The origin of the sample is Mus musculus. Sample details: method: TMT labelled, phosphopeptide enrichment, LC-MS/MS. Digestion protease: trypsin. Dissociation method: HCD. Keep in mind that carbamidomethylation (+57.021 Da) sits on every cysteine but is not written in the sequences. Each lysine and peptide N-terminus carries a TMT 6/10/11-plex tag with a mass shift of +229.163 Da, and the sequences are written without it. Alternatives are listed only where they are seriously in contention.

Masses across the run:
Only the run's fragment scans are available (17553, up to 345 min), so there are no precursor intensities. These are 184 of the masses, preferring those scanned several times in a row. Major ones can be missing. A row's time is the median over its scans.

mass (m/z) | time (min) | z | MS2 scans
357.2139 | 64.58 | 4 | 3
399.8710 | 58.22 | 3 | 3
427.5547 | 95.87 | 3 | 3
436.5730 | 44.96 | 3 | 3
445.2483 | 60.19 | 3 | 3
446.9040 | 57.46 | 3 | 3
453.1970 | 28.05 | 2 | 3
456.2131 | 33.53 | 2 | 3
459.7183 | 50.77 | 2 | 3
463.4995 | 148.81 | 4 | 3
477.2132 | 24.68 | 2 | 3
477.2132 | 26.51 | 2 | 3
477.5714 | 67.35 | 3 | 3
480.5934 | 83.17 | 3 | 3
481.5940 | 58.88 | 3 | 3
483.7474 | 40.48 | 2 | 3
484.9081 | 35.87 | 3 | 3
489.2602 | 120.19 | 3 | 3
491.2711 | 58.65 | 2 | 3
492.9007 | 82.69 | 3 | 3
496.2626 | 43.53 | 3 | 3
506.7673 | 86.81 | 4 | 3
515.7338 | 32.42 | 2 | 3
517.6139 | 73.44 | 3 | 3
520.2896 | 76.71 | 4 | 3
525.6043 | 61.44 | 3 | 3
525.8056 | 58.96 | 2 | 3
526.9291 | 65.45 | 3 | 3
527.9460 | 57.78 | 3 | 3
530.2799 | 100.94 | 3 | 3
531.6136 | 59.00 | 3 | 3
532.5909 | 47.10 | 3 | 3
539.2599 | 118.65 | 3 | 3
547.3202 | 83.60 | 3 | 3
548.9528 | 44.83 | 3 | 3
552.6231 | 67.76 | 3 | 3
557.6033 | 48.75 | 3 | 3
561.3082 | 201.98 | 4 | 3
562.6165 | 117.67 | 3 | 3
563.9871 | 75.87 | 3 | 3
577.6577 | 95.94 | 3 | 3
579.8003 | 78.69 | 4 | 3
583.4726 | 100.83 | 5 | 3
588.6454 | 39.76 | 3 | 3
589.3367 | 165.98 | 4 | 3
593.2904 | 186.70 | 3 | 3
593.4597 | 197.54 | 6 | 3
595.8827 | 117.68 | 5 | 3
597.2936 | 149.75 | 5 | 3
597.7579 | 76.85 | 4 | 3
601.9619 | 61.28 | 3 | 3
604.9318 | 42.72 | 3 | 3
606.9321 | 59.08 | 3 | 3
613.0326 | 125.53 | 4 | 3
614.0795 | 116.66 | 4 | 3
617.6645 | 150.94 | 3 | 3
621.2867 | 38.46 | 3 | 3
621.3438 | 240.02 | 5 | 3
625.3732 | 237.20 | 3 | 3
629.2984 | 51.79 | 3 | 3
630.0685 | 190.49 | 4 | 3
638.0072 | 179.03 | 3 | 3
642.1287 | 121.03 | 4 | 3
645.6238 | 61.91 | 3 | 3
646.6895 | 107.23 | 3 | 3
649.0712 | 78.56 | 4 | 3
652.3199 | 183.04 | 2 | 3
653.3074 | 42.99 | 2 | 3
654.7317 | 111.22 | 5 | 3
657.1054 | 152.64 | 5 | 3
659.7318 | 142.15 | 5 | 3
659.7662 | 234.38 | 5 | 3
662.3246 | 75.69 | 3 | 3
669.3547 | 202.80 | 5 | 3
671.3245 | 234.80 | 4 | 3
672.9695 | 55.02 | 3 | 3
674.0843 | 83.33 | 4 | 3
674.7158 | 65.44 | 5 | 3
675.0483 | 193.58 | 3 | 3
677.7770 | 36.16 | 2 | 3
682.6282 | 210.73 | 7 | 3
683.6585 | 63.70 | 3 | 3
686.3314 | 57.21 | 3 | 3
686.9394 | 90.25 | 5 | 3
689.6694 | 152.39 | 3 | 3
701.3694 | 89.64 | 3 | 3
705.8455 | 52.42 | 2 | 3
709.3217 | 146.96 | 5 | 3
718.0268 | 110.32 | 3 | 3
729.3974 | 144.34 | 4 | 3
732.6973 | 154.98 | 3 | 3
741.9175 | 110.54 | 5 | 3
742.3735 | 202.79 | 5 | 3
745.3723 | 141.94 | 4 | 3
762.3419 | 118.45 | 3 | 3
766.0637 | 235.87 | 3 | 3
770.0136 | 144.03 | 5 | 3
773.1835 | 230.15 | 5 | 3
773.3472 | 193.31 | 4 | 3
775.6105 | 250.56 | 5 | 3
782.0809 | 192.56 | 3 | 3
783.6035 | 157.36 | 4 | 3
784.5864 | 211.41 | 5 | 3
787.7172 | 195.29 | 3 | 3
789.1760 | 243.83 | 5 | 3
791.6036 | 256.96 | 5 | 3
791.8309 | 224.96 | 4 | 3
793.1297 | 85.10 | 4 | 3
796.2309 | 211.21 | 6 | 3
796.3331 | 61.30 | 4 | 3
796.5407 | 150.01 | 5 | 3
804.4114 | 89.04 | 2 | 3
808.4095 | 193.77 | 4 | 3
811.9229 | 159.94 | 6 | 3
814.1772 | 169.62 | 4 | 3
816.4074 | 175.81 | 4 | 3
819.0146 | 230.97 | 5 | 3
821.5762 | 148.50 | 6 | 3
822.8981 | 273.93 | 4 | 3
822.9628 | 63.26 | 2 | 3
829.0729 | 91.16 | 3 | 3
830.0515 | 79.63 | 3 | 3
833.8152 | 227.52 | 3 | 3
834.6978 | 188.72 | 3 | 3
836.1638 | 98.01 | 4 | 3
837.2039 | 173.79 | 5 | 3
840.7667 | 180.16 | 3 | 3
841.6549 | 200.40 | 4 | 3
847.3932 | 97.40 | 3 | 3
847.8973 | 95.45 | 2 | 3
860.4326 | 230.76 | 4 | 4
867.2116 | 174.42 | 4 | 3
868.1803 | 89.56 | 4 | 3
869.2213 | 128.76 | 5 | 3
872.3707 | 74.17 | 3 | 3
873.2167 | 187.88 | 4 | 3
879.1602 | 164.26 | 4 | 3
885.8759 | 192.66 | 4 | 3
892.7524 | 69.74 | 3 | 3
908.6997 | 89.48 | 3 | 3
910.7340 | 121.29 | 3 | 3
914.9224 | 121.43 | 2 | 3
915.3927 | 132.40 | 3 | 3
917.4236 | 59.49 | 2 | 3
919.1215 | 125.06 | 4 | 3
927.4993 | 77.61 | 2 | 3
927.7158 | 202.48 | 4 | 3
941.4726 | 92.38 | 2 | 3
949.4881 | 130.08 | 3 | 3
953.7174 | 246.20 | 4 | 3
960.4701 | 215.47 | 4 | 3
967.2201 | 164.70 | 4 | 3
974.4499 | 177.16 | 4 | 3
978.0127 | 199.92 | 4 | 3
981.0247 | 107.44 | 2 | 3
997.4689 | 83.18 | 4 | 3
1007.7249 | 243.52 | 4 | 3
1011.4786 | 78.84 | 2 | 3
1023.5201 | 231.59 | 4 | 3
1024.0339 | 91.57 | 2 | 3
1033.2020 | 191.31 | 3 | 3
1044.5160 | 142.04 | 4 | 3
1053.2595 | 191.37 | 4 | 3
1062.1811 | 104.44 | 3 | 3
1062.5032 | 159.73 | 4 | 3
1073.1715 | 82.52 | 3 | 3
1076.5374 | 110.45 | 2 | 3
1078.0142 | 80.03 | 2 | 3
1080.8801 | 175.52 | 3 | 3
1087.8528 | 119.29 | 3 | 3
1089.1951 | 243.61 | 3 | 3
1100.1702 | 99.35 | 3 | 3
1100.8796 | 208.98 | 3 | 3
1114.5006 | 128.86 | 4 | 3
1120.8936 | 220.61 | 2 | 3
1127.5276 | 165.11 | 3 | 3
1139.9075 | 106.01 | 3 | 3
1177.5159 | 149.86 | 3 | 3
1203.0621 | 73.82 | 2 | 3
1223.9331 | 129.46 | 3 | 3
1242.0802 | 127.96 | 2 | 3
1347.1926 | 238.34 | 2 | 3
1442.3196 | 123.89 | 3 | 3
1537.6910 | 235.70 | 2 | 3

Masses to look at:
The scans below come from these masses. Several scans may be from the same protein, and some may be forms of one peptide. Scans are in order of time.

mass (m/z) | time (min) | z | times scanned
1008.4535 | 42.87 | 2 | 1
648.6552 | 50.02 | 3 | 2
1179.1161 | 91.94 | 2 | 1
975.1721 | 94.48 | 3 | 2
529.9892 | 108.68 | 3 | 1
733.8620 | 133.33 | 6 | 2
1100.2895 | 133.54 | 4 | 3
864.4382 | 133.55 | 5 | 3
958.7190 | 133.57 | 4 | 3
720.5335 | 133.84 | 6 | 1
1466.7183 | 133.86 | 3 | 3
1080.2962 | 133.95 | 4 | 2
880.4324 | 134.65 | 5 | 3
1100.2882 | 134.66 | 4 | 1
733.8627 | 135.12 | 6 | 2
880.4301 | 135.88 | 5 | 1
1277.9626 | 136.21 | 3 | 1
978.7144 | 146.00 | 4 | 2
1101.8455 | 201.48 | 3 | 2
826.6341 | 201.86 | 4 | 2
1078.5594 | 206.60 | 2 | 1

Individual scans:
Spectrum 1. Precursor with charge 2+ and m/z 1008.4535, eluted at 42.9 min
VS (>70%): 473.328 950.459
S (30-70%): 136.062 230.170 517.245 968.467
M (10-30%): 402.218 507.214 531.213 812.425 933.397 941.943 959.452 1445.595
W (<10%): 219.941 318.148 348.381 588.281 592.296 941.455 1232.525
Possible identities:
* GDDASEEGQNGSS[Phospho]PK, probability 80%
* GDDASEEGQNGS[Phospho]SPK, probability 10%
The fragments leave the site open.
What each peak is for the first candidate:
intact tag 230.170
b2 402.218
y2 473.328
b3 517.245
b4 588.281
b7 933.397
b10 1232.525
b13-H3PO4 1445.595

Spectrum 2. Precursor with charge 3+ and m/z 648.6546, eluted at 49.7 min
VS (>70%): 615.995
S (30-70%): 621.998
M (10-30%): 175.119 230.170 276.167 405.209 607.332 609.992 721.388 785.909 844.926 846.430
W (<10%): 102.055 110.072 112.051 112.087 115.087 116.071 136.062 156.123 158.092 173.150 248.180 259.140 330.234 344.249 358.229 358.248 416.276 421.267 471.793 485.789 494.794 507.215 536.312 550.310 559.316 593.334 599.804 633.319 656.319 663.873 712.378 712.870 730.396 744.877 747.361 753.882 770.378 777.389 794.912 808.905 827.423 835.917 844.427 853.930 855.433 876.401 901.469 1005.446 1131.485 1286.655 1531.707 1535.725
Possible identities:
* QKGS[Phospho]EENLDETR, probability 99%
What each peak is:
Imm-E 102.055
Imm-R-NH3 112.087
y1-NH3 158.092
y1 175.119
intact tag 230.170
y2-NH3 259.140
y2 276.167
a1 330.234
b1 358.229
b2++ 358.248
y3 405.209
b4-H3PO4++ 421.267
b5-H3PO4++ 485.789
b6-H3PO4++ 550.310
b7-H3PO4++ 607.332
precursor-H3PO4+++ 615.995
y5 633.319
b7++ 656.319
b8-H3PO4++ 663.873
b8++ 712.870
b9-H3PO4++ 721.388
y11-H3PO4++ 744.877
y6 747.361
b9++ 770.378
b10-H3PO4++ 785.909
y7 876.401
y8 1005.446
y10-H3PO4 1131.485

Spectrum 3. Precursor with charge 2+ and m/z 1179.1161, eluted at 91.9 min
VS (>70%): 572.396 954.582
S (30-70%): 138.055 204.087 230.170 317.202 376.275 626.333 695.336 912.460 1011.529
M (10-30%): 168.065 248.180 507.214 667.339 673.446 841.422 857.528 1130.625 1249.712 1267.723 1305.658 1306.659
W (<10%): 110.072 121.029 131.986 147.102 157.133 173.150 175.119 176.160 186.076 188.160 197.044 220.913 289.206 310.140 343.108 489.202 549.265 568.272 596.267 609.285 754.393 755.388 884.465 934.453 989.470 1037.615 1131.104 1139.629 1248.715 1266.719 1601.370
Possible identities:
* SPPDQSAVPNT[Phospho]PPSTPVK, probability 99%
What each peak is:
intact tag 230.170
a1 289.206
int PPD 310.140
b1 317.202
y1 376.275
y3 572.396
int PPDQSA 596.267
b4 626.333
y4 673.446
b5 754.393
b6 841.422
y6 857.528
a7 884.465
b7 912.460
y7 954.582
b8 1011.529
y8-H3PO4 1037.615
y10-H3PO4 1248.715
b11-H3PO4 1305.658
b11-H3PO4 isotope 1306.659

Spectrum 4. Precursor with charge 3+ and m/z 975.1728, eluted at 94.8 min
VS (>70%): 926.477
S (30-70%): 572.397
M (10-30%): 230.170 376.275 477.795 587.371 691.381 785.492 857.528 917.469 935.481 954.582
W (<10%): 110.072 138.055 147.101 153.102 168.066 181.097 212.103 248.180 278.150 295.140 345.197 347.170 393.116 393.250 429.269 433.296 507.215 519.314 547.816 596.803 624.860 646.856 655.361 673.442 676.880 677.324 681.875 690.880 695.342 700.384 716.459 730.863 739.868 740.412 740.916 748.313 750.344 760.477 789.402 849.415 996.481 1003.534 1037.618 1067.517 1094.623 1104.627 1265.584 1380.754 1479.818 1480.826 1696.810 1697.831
Compared with scan 3, the neutral mass is about 566.28 Da heavier. Recurring here: that scan's y1, y3, y4, y6 and y7.
Possible identities:
* EKS[Phospho]PPDQSAVPNT[Phospho]PPSTPVK, probability 99%
What each peak is:
int PN 212.103
intact tag 230.170
y1 376.275
int PNT[Phospho] 393.116
b3-H3PO4++ 393.250
y6++ 429.269
y7++ 477.795
y8-H3PO4++ 519.314
b6-H3PO4++ 547.816
y3 572.397
b6++ 596.803
y10-H3PO4++ 624.860
b8-H3PO4++ 655.361
y4 673.442
b9-H3PO4++ 690.880
b9-H3PO4++ isotope 691.381
b8-H2O++ 695.342
b9-H2O++ 730.863
b9++ 739.868
b10-H3PO4++ 740.412
y5 760.477
b3-H3PO4 785.492
b10++ 789.402
y6 857.528
y7 954.582
y8-H3PO4 1037.618
b6-H3PO4 1094.623
b9-H3PO4 1380.754
b10-H3PO4 1479.818
b10-H3PO4 isotope 1480.826

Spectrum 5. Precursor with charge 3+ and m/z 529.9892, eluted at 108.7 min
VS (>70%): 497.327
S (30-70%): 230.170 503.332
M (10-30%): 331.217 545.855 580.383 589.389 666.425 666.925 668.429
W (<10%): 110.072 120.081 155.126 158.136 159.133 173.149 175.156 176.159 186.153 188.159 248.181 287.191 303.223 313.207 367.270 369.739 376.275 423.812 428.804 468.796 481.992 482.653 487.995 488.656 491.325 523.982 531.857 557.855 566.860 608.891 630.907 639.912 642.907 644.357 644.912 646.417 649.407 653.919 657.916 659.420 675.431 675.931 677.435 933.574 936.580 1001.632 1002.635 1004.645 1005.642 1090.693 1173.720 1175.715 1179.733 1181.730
Possible identities:
* TPS[Phospho]FLKK, probability 98%
What each peak is:
Imm-F 120.081
intact tag 230.170
a1 303.223
b1 331.217
y2++ 367.270
y1 376.275
y3++ 423.812
precursor-H3PO4+++ 497.327
precursor-H2O+++ 523.982
y5-H3PO4++ 531.857
b6-H3PO4++ 557.855
y6-H3PO4++ 580.383
b4-H3PO4 644.357

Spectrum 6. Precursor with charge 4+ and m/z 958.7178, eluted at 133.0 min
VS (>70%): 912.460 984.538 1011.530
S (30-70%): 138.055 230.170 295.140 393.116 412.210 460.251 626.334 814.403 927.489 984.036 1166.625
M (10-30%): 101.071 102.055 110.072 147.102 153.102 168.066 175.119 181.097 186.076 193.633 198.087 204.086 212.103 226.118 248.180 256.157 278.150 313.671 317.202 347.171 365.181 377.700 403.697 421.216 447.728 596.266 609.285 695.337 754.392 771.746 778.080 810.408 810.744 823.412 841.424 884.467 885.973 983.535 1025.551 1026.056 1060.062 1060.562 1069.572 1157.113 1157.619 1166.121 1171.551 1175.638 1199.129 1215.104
Against scan 3, the neutral mass is about 1474.62 Da heavier. Shared peaks include scan 3's b1, b4, b5, b6, b7 and b8.
Possible identities:
* SPPDQSAVPNT[Phospho]PPST[Phospho]PVKLEEDLPQEPTSR, probability 85%
* SPPDQSAVPNT[Phospho]PPS[Phospho]TPVKLEEDLPQEPTSR, probability 10%
The fragments leave the site open.
What each peak is for the first candidate:
Imm-Q 101.071
Imm-E 102.055
y1 175.119
intact tag 230.170
b1 317.202
int PNT[Phospho] 393.116
y4 460.251
int PPDQSA 596.266
b4 626.334
b5 754.392
y19+++ 810.408
y19+++ isotope 810.744
y7 814.403
b6-H2O 823.412
b6 841.424
a7 884.467
y13++ 885.973
b7 912.460
y8 927.489
a8 983.535
y15++ 984.036
y15++ isotope 984.538
b8 1011.530
y16-H3PO4++ 1025.551
y16-H3PO4++ isotope 1026.056
y19-H3PO4++ 1166.121
y19-H3PO4++ isotope 1166.625
y10 1171.551
y19++ 1215.104

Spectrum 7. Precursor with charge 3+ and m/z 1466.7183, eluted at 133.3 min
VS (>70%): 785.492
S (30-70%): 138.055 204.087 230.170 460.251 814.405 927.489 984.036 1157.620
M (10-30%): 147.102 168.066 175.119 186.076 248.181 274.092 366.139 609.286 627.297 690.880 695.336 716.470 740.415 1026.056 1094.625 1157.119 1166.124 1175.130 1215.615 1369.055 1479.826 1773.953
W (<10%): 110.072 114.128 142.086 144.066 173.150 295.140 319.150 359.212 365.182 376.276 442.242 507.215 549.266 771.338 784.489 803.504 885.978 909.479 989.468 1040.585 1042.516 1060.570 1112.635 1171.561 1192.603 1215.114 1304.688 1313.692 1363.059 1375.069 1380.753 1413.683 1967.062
Against scan 6, the neutral mass is about 566.29 Da heavier. Recurring here: scan 6's y1, y4, y7, y8, y10, y13++, y15++ and y19++.
Possible identities:
* EKSPPDQS[Phospho]AVPNT[Phospho]PPST[Phospho]PVKLEEDLPQEPTSR, probability 75%
* EKSPPDQS[Phospho]AVPNT[Phospho]PPS[Phospho]TPVKLEEDLPQEPTSR, probability 10%
* EKS[Phospho]PPDQSAVPNT[Phospho]PPST[Phospho]PVKLEEDLPQEPTSR, probability 10%
The fragments leave the site open.
What each peak is for the first candidate:
y1 175.119
intact tag 230.170
b1 359.212
y4-H2O 442.242
y4 460.251
b9-H3PO4++ 690.880
b2 716.470
b10-H3PO4++ 740.415
b3-H2O 785.492
b3 803.504
y7 814.405
y13++ 885.978
y8-H2O 909.479
y8 927.489
y15++ 984.036
y9 1042.516
b6-H2O 1094.625
b6 1112.635
y19-H3PO4++ 1166.124
y10 1171.561
y19++ 1215.114
y19++ isotope 1215.615
b9-H3PO4 1380.753
y12 1413.683
b10-H3PO4 1479.826
y15 1967.062

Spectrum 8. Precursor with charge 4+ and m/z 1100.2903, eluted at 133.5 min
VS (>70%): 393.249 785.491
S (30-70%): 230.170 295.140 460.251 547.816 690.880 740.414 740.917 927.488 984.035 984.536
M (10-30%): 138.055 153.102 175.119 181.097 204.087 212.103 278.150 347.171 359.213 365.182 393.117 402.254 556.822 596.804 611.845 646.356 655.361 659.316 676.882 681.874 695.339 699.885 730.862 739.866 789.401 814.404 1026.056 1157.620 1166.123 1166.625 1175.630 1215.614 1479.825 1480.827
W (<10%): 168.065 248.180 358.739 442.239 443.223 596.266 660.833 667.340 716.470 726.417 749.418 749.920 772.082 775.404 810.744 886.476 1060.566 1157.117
Against scan 6, the neutral mass is about 566.29 Da heavier. Shared peaks include that scan's y1, y4, y7, y8 and y15++.
Possible identities:
* EKS[Phospho]PPDQSAVPNT[Phospho]PPST[Phospho]PVKLEEDLPQEPTSR, probability 60%
* EKS[Phospho]PPDQSAVPNT[Phospho]PPS[Phospho]TPVKLEEDLPQEPTSR, probability 25%
The fragments leave the site open.
What each peak is for the first candidate:
y1 175.119
int PN 212.103
intact tag 230.170
b2++ 358.739
b1 359.213
int PNT[Phospho] 393.117
b3-H3PO4++ 393.249
b3++ 442.239
y4-NH3 443.223
y4 460.251
b6-H3PO4++ 547.816
int PPDQSA 596.266
b6++ 596.804
b7-H3PO4++ 611.845
b8-H3PO4++ 655.361
b7++ 660.833
b9-H3PO4++ 690.880
b8-H2O++ 695.339
b2 716.470
b9-H2O++ 730.862
b9++ 739.866
b10-H3PO4++ 740.414
b10-H3PO4++ isotope 740.917
b3-H3PO4 785.491
b10++ 789.401
y7 814.404
y8 927.488
y15++ 984.035
y15++ isotope 984.536
y19-H3PO4++ 1166.123
y19-H3PO4++ isotope 1166.625
b10-H3PO4 1479.825
b10-H3PO4 isotope 1480.827

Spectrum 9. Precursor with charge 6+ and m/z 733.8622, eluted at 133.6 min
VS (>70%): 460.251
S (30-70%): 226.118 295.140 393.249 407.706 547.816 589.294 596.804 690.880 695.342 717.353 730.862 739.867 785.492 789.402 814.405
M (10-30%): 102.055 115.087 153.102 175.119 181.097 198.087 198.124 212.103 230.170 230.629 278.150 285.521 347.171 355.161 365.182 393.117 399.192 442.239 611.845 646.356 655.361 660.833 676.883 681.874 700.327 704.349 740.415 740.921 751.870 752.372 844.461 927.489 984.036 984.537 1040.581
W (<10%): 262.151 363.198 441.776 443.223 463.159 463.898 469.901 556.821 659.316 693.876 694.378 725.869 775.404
Against scan 6, the neutral mass is about 566.29 Da heavier. Recurring here: scan 6's y1, y4, y7, y8 and y15++.
Possible identities:
* EKS[Phospho]PPDQSAVPNT[Phospho]PPST[Phospho]PVKLEEDLPQEPTSR, probability 55%
* EKS[Phospho]PPDQSAVPNT[Phospho]PPS[Phospho]TPVKLEEDLPQEPTSR, probability 25%
* EKS[Phospho]PPDQSAVPNTPPS[Phospho]T[Phospho]PVKLEEDLPQEPTSR, probability 20%
The fragments leave the site open.
What each peak is for the first candidate:
Imm-E 102.055
y1 175.119
int PQ-CO 198.124
int PN 212.103
int PQ 226.118
intact tag 230.170
y4++ 230.629
y2 262.151
int PQE 355.161
y3 363.198
int PNT[Phospho] 393.117
b3-H3PO4++ 393.249
y7-NH3++ 399.192
y7++ 407.706
b4-H3PO4++ 441.776
b3++ 442.239
y4-NH3 443.223
y4 460.251
int T[Phospho]PPS 463.159
b6-H3PO4++ 547.816
y5 589.294
b6++ 596.804
b7-H3PO4++ 611.845
b8-H3PO4++ 655.361
b7++ 660.833
b9-H3PO4++ 690.880
b8-H2O++ 695.342
y6-NH3 700.327
b8++ 704.349
y6 717.353
precursor-H2O^6 730.862
b9++ 739.867
b10-H3PO4++ 740.415
b10-H3PO4++ isotope 740.921
b3-H3PO4 785.492
b10++ 789.402
y7 814.405
y8 927.489
y15++ 984.036
y15++ isotope 984.537

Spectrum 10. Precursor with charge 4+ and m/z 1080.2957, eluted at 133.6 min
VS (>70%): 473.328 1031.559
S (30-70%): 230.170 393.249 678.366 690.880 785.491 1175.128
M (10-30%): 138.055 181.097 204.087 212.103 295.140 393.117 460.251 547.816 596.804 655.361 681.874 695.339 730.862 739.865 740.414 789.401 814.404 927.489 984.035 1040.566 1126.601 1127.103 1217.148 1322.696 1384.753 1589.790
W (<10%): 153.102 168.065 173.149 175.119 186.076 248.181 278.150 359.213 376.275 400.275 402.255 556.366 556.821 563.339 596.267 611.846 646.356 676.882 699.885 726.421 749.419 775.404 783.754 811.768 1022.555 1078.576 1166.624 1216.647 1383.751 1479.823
Against scan 6, the neutral mass is about 486.31 Da heavier. Recurring here: scan 6's y1, y4, y7, y8 and y15++.
Possible identities:
* EKS[Phospho]PPDQSAVPNT[Phospho]PPSTPVKLEEDLPQEPTSR, probability 90%
What each peak is:
y1 175.119
intact tag 230.170
b1 359.213
int PNT[Phospho] 393.117
b3-H3PO4++ 393.249
y4 460.251
b6-H3PO4++ 547.816
int PPDQSA 596.267
b6++ 596.804
b7-H3PO4++ 611.846
b8-H3PO4++ 655.361
b9-H3PO4++ 690.880
b8-H2O++ 695.339
b9-H2O++ 730.862
b9++ 739.865
b10-H3PO4++ 740.414
y19+++ 783.754
b3-H3PO4 785.491
b10++ 789.401
y7 814.404
y8 927.489
y15++ 984.035
y18++ 1126.601
y18++ isotope 1127.103
y19-NH3++ 1166.624
y19++ 1175.128
y20-H3PO4++ 1216.647
y20-H3PO4++ isotope 1217.148
b10-H3PO4 1479.823

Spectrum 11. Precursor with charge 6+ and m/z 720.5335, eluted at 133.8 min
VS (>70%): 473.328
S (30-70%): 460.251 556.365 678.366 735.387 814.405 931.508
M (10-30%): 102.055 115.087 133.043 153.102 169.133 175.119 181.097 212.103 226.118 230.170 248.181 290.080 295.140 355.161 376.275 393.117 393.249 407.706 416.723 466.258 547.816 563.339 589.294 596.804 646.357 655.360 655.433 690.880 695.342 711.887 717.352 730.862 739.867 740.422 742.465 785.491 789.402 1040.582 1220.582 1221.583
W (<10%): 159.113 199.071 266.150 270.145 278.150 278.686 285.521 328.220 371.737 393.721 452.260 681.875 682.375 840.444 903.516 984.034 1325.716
Possible identities:
* EKS[Phospho]PPDQSAVPNT[Phospho]PPSTPVKLEEDLPQEPTSR, probability 45%
* EKS[Phospho]PPDQSAVPNTPPST[Phospho]PVKLEEDLPQEPTSR, probability 30%
* EKS[Phospho]PPDQSAVPNTPPS[Phospho]TPVKLEEDLPQEPTSR, probability 10%
The fragments leave the site open.
What each peak is for the first candidate:
Imm-E 102.055
y1 175.119
intact tag 230.170
int PQE 355.161
int PNT[Phospho] 393.117
b3-H3PO4++ 393.249
y7++ 407.706
y4 460.251
b6-H3PO4++ 547.816
y5 589.294
b6++ 596.804
b8-H3PO4++ 655.360
int TPVK 655.433
b9-H3PO4++ 690.880
b8-H2O++ 695.342
y6 717.352
b9-H2O++ 730.862
b9++ 739.867
b3-H3PO4 785.491
b10++ 789.402
y7 814.405
y15++ 984.034

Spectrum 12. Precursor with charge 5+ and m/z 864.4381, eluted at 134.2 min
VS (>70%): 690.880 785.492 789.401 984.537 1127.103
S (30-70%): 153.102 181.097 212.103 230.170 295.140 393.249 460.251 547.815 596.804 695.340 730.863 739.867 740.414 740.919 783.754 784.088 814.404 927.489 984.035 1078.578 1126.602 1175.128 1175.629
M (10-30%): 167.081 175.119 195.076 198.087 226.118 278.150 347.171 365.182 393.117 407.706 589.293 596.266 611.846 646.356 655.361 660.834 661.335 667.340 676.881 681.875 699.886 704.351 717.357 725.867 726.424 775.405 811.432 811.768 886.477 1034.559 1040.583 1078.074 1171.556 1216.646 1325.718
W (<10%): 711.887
The same neutral mass as scan 10, at another charge. The peaks in common include scan 10's y1, y4, y7, y8, y15++, y18++, y19++ and y19+++.
Possible identities:
* EKS[Phospho]PPDQSAVPNT[Phospho]PPSTPVKLEEDLPQEPTSR, probability 98%
What each peak is:
y1 175.119
int PN 212.103
int PQ 226.118
intact tag 230.170
int PNT[Phospho] 393.117
b3-H3PO4++ 393.249
y7++ 407.706
y4 460.251
b6-H3PO4++ 547.815
y5 589.293
int PPDQSA 596.266
b6++ 596.804
b7-H3PO4++ 611.846
b8-H3PO4++ 655.361
b7++ 660.834
b7++ isotope 661.335
b9-H3PO4++ 690.880
b8-H2O++ 695.340
b8++ 704.351
y6 717.357
b9-H2O++ 730.863
b9++ 739.867
b10-H3PO4++ 740.414
b10-H3PO4++ isotope 740.919
y19+++ 783.754
y19+++ isotope 784.088
b3-H3PO4 785.492
b10++ 789.401
y7 814.404
y8 927.489
y15++ 984.035
y15++ isotope 984.537
y16++ 1034.559
y17++ 1078.074
y17++ isotope 1078.578
y18++ 1126.602
y18++ isotope 1127.103
y10 1171.556
y19++ 1175.128
y19++ isotope 1175.629
y20-H3PO4++ 1216.646

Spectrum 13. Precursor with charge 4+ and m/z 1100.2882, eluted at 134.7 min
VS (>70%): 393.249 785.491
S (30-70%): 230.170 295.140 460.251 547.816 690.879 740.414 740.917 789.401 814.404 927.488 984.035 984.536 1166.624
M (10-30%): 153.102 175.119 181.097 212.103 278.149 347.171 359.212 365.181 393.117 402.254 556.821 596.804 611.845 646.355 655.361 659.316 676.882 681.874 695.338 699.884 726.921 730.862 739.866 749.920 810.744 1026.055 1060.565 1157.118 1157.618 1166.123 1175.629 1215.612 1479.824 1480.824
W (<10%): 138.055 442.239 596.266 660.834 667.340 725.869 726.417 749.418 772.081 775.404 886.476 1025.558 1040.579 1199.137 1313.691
Compared with scan 12, this peptide measures about 79.97 Da heavier. The peaks in common include that scan's b7++, b9++, b10++, y1, y4, y7, y8 and y15++.
Possible identities:
* EKS[Phospho]PPDQSAVPNT[Phospho]PPST[Phospho]PVKLEEDLPQEPTSR, probability 75%
* EKS[Phospho]PPDQSAVPNT[Phospho]PPS[Phospho]TPVKLEEDLPQEPTSR, probability 10%
The fragments leave the site open.
What each peak is for the first candidate:
y1 175.119
int PN 212.103
intact tag 230.170
b1 359.212
int PNT[Phospho] 393.117
b3-H3PO4++ 393.249
b3++ 442.239
y4 460.251
b6-H3PO4++ 547.816
int PPDQSA 596.266
b6++ 596.804
b7-H3PO4++ 611.845
b8-H3PO4++ 655.361
b7++ 660.834
b9-H3PO4++ 690.879
b8-H2O++ 695.338
b9-H2O++ 730.862
b9++ 739.866
b10-H3PO4++ 740.414
b10-H3PO4++ isotope 740.917
b3-H3PO4 785.491
b10++ 789.401
y7 814.404
y8 927.488
y15++ 984.035
y15++ isotope 984.536
y16-H3PO4++ 1025.558
y16-H3PO4++ isotope 1026.055
y19-H3PO4++ 1166.123
y19-H3PO4++ isotope 1166.624
b10-H3PO4 1479.824
b10-H3PO4 isotope 1480.824

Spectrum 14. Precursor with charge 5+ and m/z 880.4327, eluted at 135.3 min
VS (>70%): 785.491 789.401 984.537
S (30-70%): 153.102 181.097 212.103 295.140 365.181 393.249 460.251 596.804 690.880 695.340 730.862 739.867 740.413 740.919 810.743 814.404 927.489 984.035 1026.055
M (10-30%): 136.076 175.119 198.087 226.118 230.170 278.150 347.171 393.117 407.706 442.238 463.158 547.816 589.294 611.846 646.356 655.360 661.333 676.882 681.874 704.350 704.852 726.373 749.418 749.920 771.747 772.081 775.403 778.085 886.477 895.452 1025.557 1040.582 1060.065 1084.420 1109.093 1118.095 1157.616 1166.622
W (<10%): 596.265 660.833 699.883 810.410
Relative to scan 12, this peptide measures about 79.97 Da heavier. Recurring here: that scan's b10++, y1, y4, y5, y7, y7++, y8 and y15++. Shifted by that mass, divided by the ion's charge: scan 12's y19+++ to 810.410.
Possible identities:
* EKS[Phospho]PPDQSAVPNT[Phospho]PPST[Phospho]PVKLEEDLPQEPTSR, probability 55%
* EKS[Phospho]PPDQSAVPNTPPS[Phospho]T[Phospho]PVKLEEDLPQEPTSR, probability 25%
* EKS[Phospho]PPDQSAVPNT[Phospho]PPS[Phospho]TPVKLEEDLPQEPTSR, probability 5%
The fragments leave the site open.
What each peak is for the first candidate:
y1 175.119
int PN 212.103
int PQ 226.118
intact tag 230.170
int PNT[Phospho] 393.117
b3-H3PO4++ 393.249
y7++ 407.706
b3++ 442.238
y4 460.251
int T[Phospho]PPS 463.158
b6-H3PO4++ 547.816
y5 589.294
int PPDQSA 596.265
b6++ 596.804
b7-H3PO4++ 611.846
b8-H3PO4++ 655.360
b7++ 660.833
b7++ isotope 661.333
b9-H3PO4++ 690.880
b8-H2O++ 695.340
b8++ 704.350
b8++ isotope 704.852
b9-H2O++ 730.862
b9++ 739.867
b10-H3PO4++ 740.413
b10-H3PO4++ isotope 740.919
b3-H3PO4 785.491
b10++ 789.401
y19+++ 810.410
y7 814.404
y8 927.489
y15++ 984.035
y15++ isotope 984.537
y16-H3PO4++ 1025.557
y16-H3PO4++ isotope 1026.055

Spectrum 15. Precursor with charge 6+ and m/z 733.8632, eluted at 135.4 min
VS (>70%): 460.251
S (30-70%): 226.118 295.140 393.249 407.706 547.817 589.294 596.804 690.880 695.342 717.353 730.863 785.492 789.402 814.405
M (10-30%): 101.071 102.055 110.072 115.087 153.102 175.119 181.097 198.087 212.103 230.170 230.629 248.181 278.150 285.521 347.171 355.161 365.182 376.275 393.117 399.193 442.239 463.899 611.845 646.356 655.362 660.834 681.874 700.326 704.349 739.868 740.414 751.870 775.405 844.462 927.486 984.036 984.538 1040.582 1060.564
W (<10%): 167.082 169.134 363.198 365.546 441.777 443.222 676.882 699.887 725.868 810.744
Possible identities:
* EKS[Phospho]PPDQSAVPNT[Phospho]PPST[Phospho]PVKLEEDLPQEPTSR, probability 50%
* EKS[Phospho]PPDQSAVPNT[Phospho]PPS[Phospho]TPVKLEEDLPQEPTSR, probability 20%
* EKS[Phospho]PPDQSAVPNTPPS[Phospho]T[Phospho]PVKLEEDLPQEPTSR, probability 15%
The fragments leave the site open.
What each peak is for the first candidate:
Imm-Q 101.071
Imm-E 102.055
y1 175.119
int PN 212.103
int PQ 226.118
intact tag 230.170
y4++ 230.629
int PQE 355.161
y3 363.198
int PNT[Phospho] 393.117
b3-H3PO4++ 393.249
y7-NH3++ 399.193
y7++ 407.706
b4-H3PO4++ 441.777
b3++ 442.239
y4-NH3 443.222
y4 460.251
b6-H3PO4++ 547.817
y5 589.294
b6++ 596.804
b7-H3PO4++ 611.845
b8-H3PO4++ 655.362
b7++ 660.834
b9-H3PO4++ 690.880
b8-H2O++ 695.342
y6-NH3 700.326
b8++ 704.349
y6 717.353
precursor-H2O^6 730.863
b9++ 739.868
b10-H3PO4++ 740.414
b3-H3PO4 785.492
b10++ 789.402
y7 814.405
y8 927.486
y15++ 984.036
y15++ isotope 984.538

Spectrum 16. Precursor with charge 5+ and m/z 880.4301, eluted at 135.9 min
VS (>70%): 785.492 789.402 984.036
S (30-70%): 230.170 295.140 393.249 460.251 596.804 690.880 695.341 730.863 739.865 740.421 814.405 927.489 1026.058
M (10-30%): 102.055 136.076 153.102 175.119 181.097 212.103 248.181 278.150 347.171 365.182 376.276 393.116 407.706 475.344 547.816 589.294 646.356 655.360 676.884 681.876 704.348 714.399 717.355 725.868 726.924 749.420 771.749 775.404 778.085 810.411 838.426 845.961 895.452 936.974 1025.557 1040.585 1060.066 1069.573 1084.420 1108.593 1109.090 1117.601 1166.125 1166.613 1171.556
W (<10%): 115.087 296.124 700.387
Compared with scan 12, this peptide measures about 79.96 Da heavier. Recurring here: scan 12's y4, y5, y6, y7, y7++, y8, y10 and y15++. Shifted by that mass, divided by the ion's charge: that scan's y19+++ to 810.411.
Possible identities:
* EKS[Phospho]PPDQSAVPNT[Phospho]PPST[Phospho]PVKLEEDLPQEPTSR, probability 85%
* EKS[Phospho]PPDQSAVPNT[Phospho]PPS[Phospho]TPVKLEEDLPQEPTSR, probability 5%
* EKS[Phospho]PPDQSAVPNTPPS[Phospho]T[Phospho]PVKLEEDLPQEPTSR, probability 5%
The fragments leave the site open.
What each peak is for the first candidate:
Imm-E 102.055
y1 175.119
int PN 212.103
intact tag 230.170
int PNT[Phospho] 393.116
b3-H3PO4++ 393.249
y7++ 407.706
y4 460.251
b6-H3PO4++ 547.816
y5 589.294
b6++ 596.804
b8-H3PO4++ 655.360
b9-H3PO4++ 690.880
b8-H2O++ 695.341
b8++ 704.348
y6 717.355
b9-H2O++ 730.863
b9++ 739.865
b10-H3PO4++ 740.421
b3-H3PO4 785.492
b10++ 789.402
y19+++ 810.411
y7 814.405
b12-H3PO4++ 845.961
y8 927.489
y15++ 984.036
y16-H3PO4++ 1025.557
y16-H3PO4++ isotope 1026.058
y18-H3PO4++ 1117.601
y19-H3PO4++ 1166.125
y10 1171.556

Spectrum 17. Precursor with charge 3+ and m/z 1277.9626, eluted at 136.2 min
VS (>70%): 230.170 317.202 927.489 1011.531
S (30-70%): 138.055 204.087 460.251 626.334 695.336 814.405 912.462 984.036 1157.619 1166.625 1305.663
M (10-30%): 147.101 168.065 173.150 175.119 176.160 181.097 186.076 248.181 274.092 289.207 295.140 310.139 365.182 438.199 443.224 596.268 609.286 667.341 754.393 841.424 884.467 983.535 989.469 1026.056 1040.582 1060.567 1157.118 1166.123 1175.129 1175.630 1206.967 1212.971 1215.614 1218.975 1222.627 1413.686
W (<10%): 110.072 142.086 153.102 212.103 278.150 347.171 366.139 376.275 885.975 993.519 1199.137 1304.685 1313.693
The same neutral mass as scan 6, at another charge, but 3 min later. Recurring here: scan 6's b7, b8, y1, y4, y7, y8, y13++ and y15++.
Possible identities:
* SPPDQSAVPNT[Phospho]PPST[Phospho]PVKLEEDLPQEPTSR, probability 65%
* SPPDQSAVPNT[Phospho]PPS[Phospho]TPVKLEEDLPQEPTSR, probability 35%
The fragments leave the site open.
What each peak is for the first candidate:
y1 175.119
int PN 212.103
intact tag 230.170
a1 289.207
int PPD 310.139
b1 317.202
int PPDQ 438.199
y4-NH3 443.224
y4 460.251
int PPDQSA 596.268
b4 626.334
b5 754.393
y7 814.405
b6 841.424
a7 884.467
y13++ 885.975
b7 912.462
y8 927.489
a8 983.535
y15++ 984.036
b8-H2O 993.519
b8 1011.531
y19-H3PO4++ 1166.123
y19-H3PO4++ isotope 1166.625
b10 1222.627
b11-H3PO4 1305.663
y12 1413.686

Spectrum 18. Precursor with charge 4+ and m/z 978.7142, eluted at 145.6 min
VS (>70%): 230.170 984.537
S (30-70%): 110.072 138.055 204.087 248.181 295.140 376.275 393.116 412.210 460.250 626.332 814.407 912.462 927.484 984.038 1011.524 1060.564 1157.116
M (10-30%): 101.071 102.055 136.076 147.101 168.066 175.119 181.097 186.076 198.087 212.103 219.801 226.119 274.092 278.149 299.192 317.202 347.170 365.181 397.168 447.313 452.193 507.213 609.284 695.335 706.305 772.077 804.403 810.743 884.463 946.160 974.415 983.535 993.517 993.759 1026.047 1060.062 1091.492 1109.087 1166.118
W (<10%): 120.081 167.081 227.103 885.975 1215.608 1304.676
Possible identities:
* S[Phospho]PPDQSAVPNT[Phospho]PPST[Phospho]PVKLEEDLPQEPTSR, probability 30%
* SPPDQS[Phospho]AVPNT[Phospho]PPST[Phospho]PVKLEEDLPQEPTSR, probability 25%
* S[Phospho]PPDQSAVPNT[Phospho]PPS[Phospho]TPVKLEEDLPQEPTSR, probability 15%
* SPPDQS[Phospho]AVPNT[Phospho]PPS[Phospho]TPVKLEEDLPQEPTSR, probability 10%
The fragments leave the site open.
What each peak is for the first candidate:
Imm-Q 101.071
Imm-E 102.055
y1 175.119
intact tag 230.170
int PNT[Phospho] 393.116
b1 397.168
y4 460.250
b4 706.305
y7 814.407
y13++ 885.975
y8 927.484
b7-H2O 974.415
y15++ 984.038
y15++ isotope 984.537
b8-H3PO4 993.517
b8 1091.492
y19-H3PO4++ 1166.118

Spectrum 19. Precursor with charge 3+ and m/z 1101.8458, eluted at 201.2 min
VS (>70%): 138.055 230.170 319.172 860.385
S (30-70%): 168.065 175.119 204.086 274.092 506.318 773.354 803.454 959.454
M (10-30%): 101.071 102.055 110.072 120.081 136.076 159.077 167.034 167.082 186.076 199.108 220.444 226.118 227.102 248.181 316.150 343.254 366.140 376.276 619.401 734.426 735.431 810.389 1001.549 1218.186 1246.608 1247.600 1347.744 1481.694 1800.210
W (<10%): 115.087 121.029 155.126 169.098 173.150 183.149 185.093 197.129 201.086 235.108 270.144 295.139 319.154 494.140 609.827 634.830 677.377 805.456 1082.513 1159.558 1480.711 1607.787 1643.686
Possible identities:
* IYIDS[Phospho]PTNTS[Phospho]ISAASFSSLVSPQGGDGSR, probability 30%
* IYIDS[Phospho]PTNTSIS[Phospho]AASFSSLVSPQGGDGSR, probability 30%
* IYIDS[Phospho]PTNT[Phospho]SISAASFSSLVSPQGGDGSR, probability 30%
* IYIDS[Phospho]PTNTSISAAS[Phospho]FSSLVSPQGGDGSR, probability 5%
The fragments leave the site open.
What each peak is for the first candidate:
Imm-Q 101.071
Imm-F 120.081
Imm-Y 136.076
y1 175.119
intact tag 230.170
y3 319.172
b1 343.254
b2 506.318
b3 619.401
b4 734.426
y8 773.354
b5-H3PO4 803.454
y9 860.385
y10 959.454
b7-H3PO4 1001.549
y13 1246.608
y15 1480.711

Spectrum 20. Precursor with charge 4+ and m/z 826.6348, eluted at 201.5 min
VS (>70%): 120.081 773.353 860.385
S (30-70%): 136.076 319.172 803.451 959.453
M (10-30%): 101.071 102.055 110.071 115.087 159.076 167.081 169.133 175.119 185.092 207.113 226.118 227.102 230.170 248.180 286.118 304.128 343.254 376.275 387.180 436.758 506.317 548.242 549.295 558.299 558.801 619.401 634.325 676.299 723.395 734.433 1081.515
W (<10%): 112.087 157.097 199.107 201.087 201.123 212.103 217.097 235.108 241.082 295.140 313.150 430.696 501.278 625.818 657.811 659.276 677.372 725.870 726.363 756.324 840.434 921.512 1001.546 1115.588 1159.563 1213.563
Possible identities:
* IYIDS[Phospho]PTNTSIS[Phospho]AASFSSLVSPQGGDGSR, probability 25%
* IYIDS[Phospho]PTNTS[Phospho]ISAASFSSLVSPQGGDGSR, probability 25%
* IYIDS[Phospho]PTNTSISAAS[Phospho]FSSLVSPQGGDGSR, probability 20%
* IYIDS[Phospho]PTNTSISAASFS[Phospho]SLVSPQGGDGSR, probability 15%
The fragments leave the site open.
What each peak is for the first candidate:
Imm-Q 101.071
Imm-R-NH3 112.087
Imm-F 120.081
Imm-Y 136.076
int SP-CO 157.097
int AS 159.076
int SP-H2O 167.081
y1 175.119
int SP 185.092
int PT 199.107
int SI 201.123
int SF-CO 207.113
int SF-H2O 217.097
int PQ 226.118
intact tag 230.170
int SF 235.108
int PTN-H2O 295.140
int PTN 313.150
y3 319.172
b1 343.254
y8++ 387.180
y9++ 430.696
b2 506.317
y6 548.242
b3 619.401
y7-NH3 659.276
y7 676.299
b4 734.433
y8-NH3 756.324
y8 773.353
b5-H3PO4 803.451
y9 860.385
y10 959.453
b7-H3PO4 1001.546
b7-H2O 1081.515
b8-H3PO4 1115.588
y12 1159.563
b8 1213.563

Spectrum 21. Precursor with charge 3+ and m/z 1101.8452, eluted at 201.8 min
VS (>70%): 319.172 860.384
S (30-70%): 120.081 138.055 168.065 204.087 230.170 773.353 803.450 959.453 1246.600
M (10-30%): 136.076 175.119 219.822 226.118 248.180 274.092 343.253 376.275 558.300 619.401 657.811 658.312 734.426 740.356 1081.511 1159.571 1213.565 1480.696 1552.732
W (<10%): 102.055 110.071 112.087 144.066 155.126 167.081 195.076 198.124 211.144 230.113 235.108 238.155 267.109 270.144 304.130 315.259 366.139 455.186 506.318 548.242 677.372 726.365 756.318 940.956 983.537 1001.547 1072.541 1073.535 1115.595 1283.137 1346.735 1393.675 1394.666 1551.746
Possible identities:
* IYIDS[Phospho]PTNTSIS[Phospho]AASFSSLVSPQGGDGSR, probability 55%
* IYIDS[Phospho]PTNTS[Phospho]ISAASFSSLVSPQGGDGSR, probability 40%
The fragments leave the site open.
What each peak is for the first candidate:
Imm-R-NH3 112.087
Imm-F 120.081
Imm-Y 136.076
y1 175.119
int PQ-CO 198.124
int PQ 226.118
int AAS 230.113
intact tag 230.170
int SF 235.108
a1 315.259
y3 319.172
b1 343.253
int PQGGD 455.186
b2 506.318
y6 548.242
b3 619.401
b4 734.426
y8-NH3 756.318
y8 773.353
b5-H3PO4 803.450
y9 860.384
y10 959.453
b7-H3PO4 1001.547
y11 1072.541
y11 isotope 1073.535
b7-H2O 1081.511
b8-H3PO4 1115.595
y12 1159.571
b8 1213.565
y13 1246.600
y14 1393.675
y15 1480.696
y16 1551.746

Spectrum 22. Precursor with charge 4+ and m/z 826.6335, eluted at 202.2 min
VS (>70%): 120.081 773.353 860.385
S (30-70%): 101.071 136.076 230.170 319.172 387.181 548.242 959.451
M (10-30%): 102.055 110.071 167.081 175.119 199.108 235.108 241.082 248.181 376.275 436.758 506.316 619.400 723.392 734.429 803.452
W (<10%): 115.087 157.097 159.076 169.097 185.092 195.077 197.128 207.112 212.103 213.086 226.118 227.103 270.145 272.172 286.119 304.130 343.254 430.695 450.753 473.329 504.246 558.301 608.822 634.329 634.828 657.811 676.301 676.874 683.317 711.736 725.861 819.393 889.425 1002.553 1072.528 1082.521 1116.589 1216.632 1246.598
Possible identities:
* IYIDS[Phospho]PTNTSIS[Phospho]AASFSSLVSPQGGDGSR, probability 35%
* IYIDS[Phospho]PTNTSISAAS[Phospho]FSSLVSPQGGDGSR, probability 30%
* IYIDS[Phospho]PTNTS[Phospho]ISAASFSSLVSPQGGDGSR, probability 30%
The fragments leave the site open.
What each peak is for the first candidate:
Imm-Q 101.071
Imm-F 120.081
Imm-Y 136.076
int SP-CO 157.097
int AS 159.076
int SP-H2O 167.081
y1 175.119
int SP 185.092
int PT 199.108
int SF-CO 207.112
int PQ 226.118
intact tag 230.170
int SF 235.108
y3 319.172
b1 343.254
y8++ 387.181
y9++ 430.695
b2 506.316
y6 548.242
b3 619.400
y7 676.301
b4 734.429
y8 773.353
b5-H3PO4 803.452
y9 860.385
y10 959.451
y11 1072.528
b9-H3PO4 1216.632
y13 1246.598

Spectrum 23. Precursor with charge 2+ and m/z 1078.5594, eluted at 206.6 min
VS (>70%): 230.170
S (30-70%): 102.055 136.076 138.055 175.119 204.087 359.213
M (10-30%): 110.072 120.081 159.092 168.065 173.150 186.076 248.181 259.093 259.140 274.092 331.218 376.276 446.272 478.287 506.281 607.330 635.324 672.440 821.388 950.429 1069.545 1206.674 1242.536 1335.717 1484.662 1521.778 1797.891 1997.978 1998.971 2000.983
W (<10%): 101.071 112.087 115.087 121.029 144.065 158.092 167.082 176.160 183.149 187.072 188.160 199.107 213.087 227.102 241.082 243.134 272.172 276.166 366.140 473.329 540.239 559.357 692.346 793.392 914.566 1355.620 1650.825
Possible identities:
* EFEGEEEYLEILGITR, probability 99%
What each peak is:
Imm-E 102.055
Imm-R-NH3 112.087
Imm-F 120.081
Imm-Y 136.076
y1-NH3 158.092
y1 175.119
int EG 187.072
intact tag 230.170
int EE-H2O 241.082
int LE 243.134
int EE 259.093
y2-NH3 259.140
y2 276.166
a1 331.218
b1 359.213
y4 446.272
a2 478.287
b2 506.281
y5 559.357
a3 607.330
b3 635.324
y6 672.440
b4 692.346
a5 793.392
b5 821.388
y8 914.566
b6 950.429
precursor-H2O++ 1069.545
y10 1206.674
b8 1242.536
y11 1335.717
b9 1355.620
b10 1484.662
y13 1521.778
y14 1650.825
y15 1797.891

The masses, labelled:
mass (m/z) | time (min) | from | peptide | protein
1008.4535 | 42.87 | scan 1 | GDDASEEGQNGSS[Phospho]PK (site uncertain) | Add1
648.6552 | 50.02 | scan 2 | QKGS[Phospho]EENLDETR | Add1
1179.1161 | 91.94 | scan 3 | SPPDQSAVPNT[Phospho]PPSTPVK | Add1
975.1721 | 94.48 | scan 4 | EKS[Phospho]PPDQSAVPNT[Phospho]PPSTPVK | Add1
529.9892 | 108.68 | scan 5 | TPS[Phospho]FLKK | Add1 (or a close relative)
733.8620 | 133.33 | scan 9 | EKS[Phospho]PPDQSAVPNT[Phospho]PPST[Phospho]PVKLEEDLPQEPTSR (site uncertain) | Add1
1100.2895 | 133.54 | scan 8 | EKS[Phospho]PPDQSAVPNT[Phospho]PPST[Phospho]PVKLEEDLPQEPTSR (site uncertain) | Add1
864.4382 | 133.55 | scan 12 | EKS[Phospho]PPDQSAVPNT[Phospho]PPSTPVKLEEDLPQEPTSR | Add1
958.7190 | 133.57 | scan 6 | SPPDQSAVPNT[Phospho]PPST[Phospho]PVKLEEDLPQEPTSR (site uncertain) | Add1
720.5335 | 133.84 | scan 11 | EKS[Phospho]PPDQSAVPNT[Phospho]PPSTPVKLEEDLPQEPTSR (site uncertain) | Add1
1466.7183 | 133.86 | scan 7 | EKSPPDQS[Phospho]AVPNT[Phospho]PPST[Phospho]PVKLEEDLPQEPTSR (site uncertain) | Add1
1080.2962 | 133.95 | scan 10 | EKS[Phospho]PPDQSAVPNT[Phospho]PPSTPVKLEEDLPQEPTSR | Add1
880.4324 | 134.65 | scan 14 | EKS[Phospho]PPDQSAVPNT[Phospho]PPST[Phospho]PVKLEEDLPQEPTSR (site uncertain) | Add1
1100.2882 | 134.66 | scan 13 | EKS[Phospho]PPDQSAVPNT[Phospho]PPST[Phospho]PVKLEEDLPQEPTSR (site uncertain) | Add1
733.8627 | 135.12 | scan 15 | EKS[Phospho]PPDQSAVPNT[Phospho]PPST[Phospho]PVKLEEDLPQEPTSR (site uncertain) | Add1
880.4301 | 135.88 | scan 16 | EKS[Phospho]PPDQSAVPNT[Phospho]PPST[Phospho]PVKLEEDLPQEPTSR (site uncertain) | Add1
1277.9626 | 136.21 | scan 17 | SPPDQSAVPNT[Phospho]PPST[Phospho]PVKLEEDLPQEPTSR (site uncertain) | Add1
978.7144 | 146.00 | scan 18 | S[Phospho]PPDQSAVPNT[Phospho]PPST[Phospho]PVKLEEDLPQEPTSR (site uncertain) | Add1
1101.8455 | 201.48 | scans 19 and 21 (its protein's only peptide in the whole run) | IYIDS[Phospho]PTNTSIS[Phospho]AASFSSLVSPQGGDGSR (site uncertain) | Smpd3 (rests on one peptide)
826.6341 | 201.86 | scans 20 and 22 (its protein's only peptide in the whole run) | IYIDS[Phospho]PTNTSIS[Phospho]AASFSSLVSPQGGDGSR (site uncertain) | Smpd3 (rests on one peptide)
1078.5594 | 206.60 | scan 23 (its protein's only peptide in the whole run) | EFEGEEEYLEILGITR | Lsamp (rests on one peptide)

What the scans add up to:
- Scans 1, 2, 3, 4, 5, 6, 7, 8, 9, 10, 11, 12, 13, 14, 15, 16, 17 and 18: 7 peptides of Alpha-adducin (Add1, Q9QYC0). These scans cover residues 453-467, 583-594, 598-629 and 722-728 of its 735 residues. 1 of the peptides could also come from a close relative.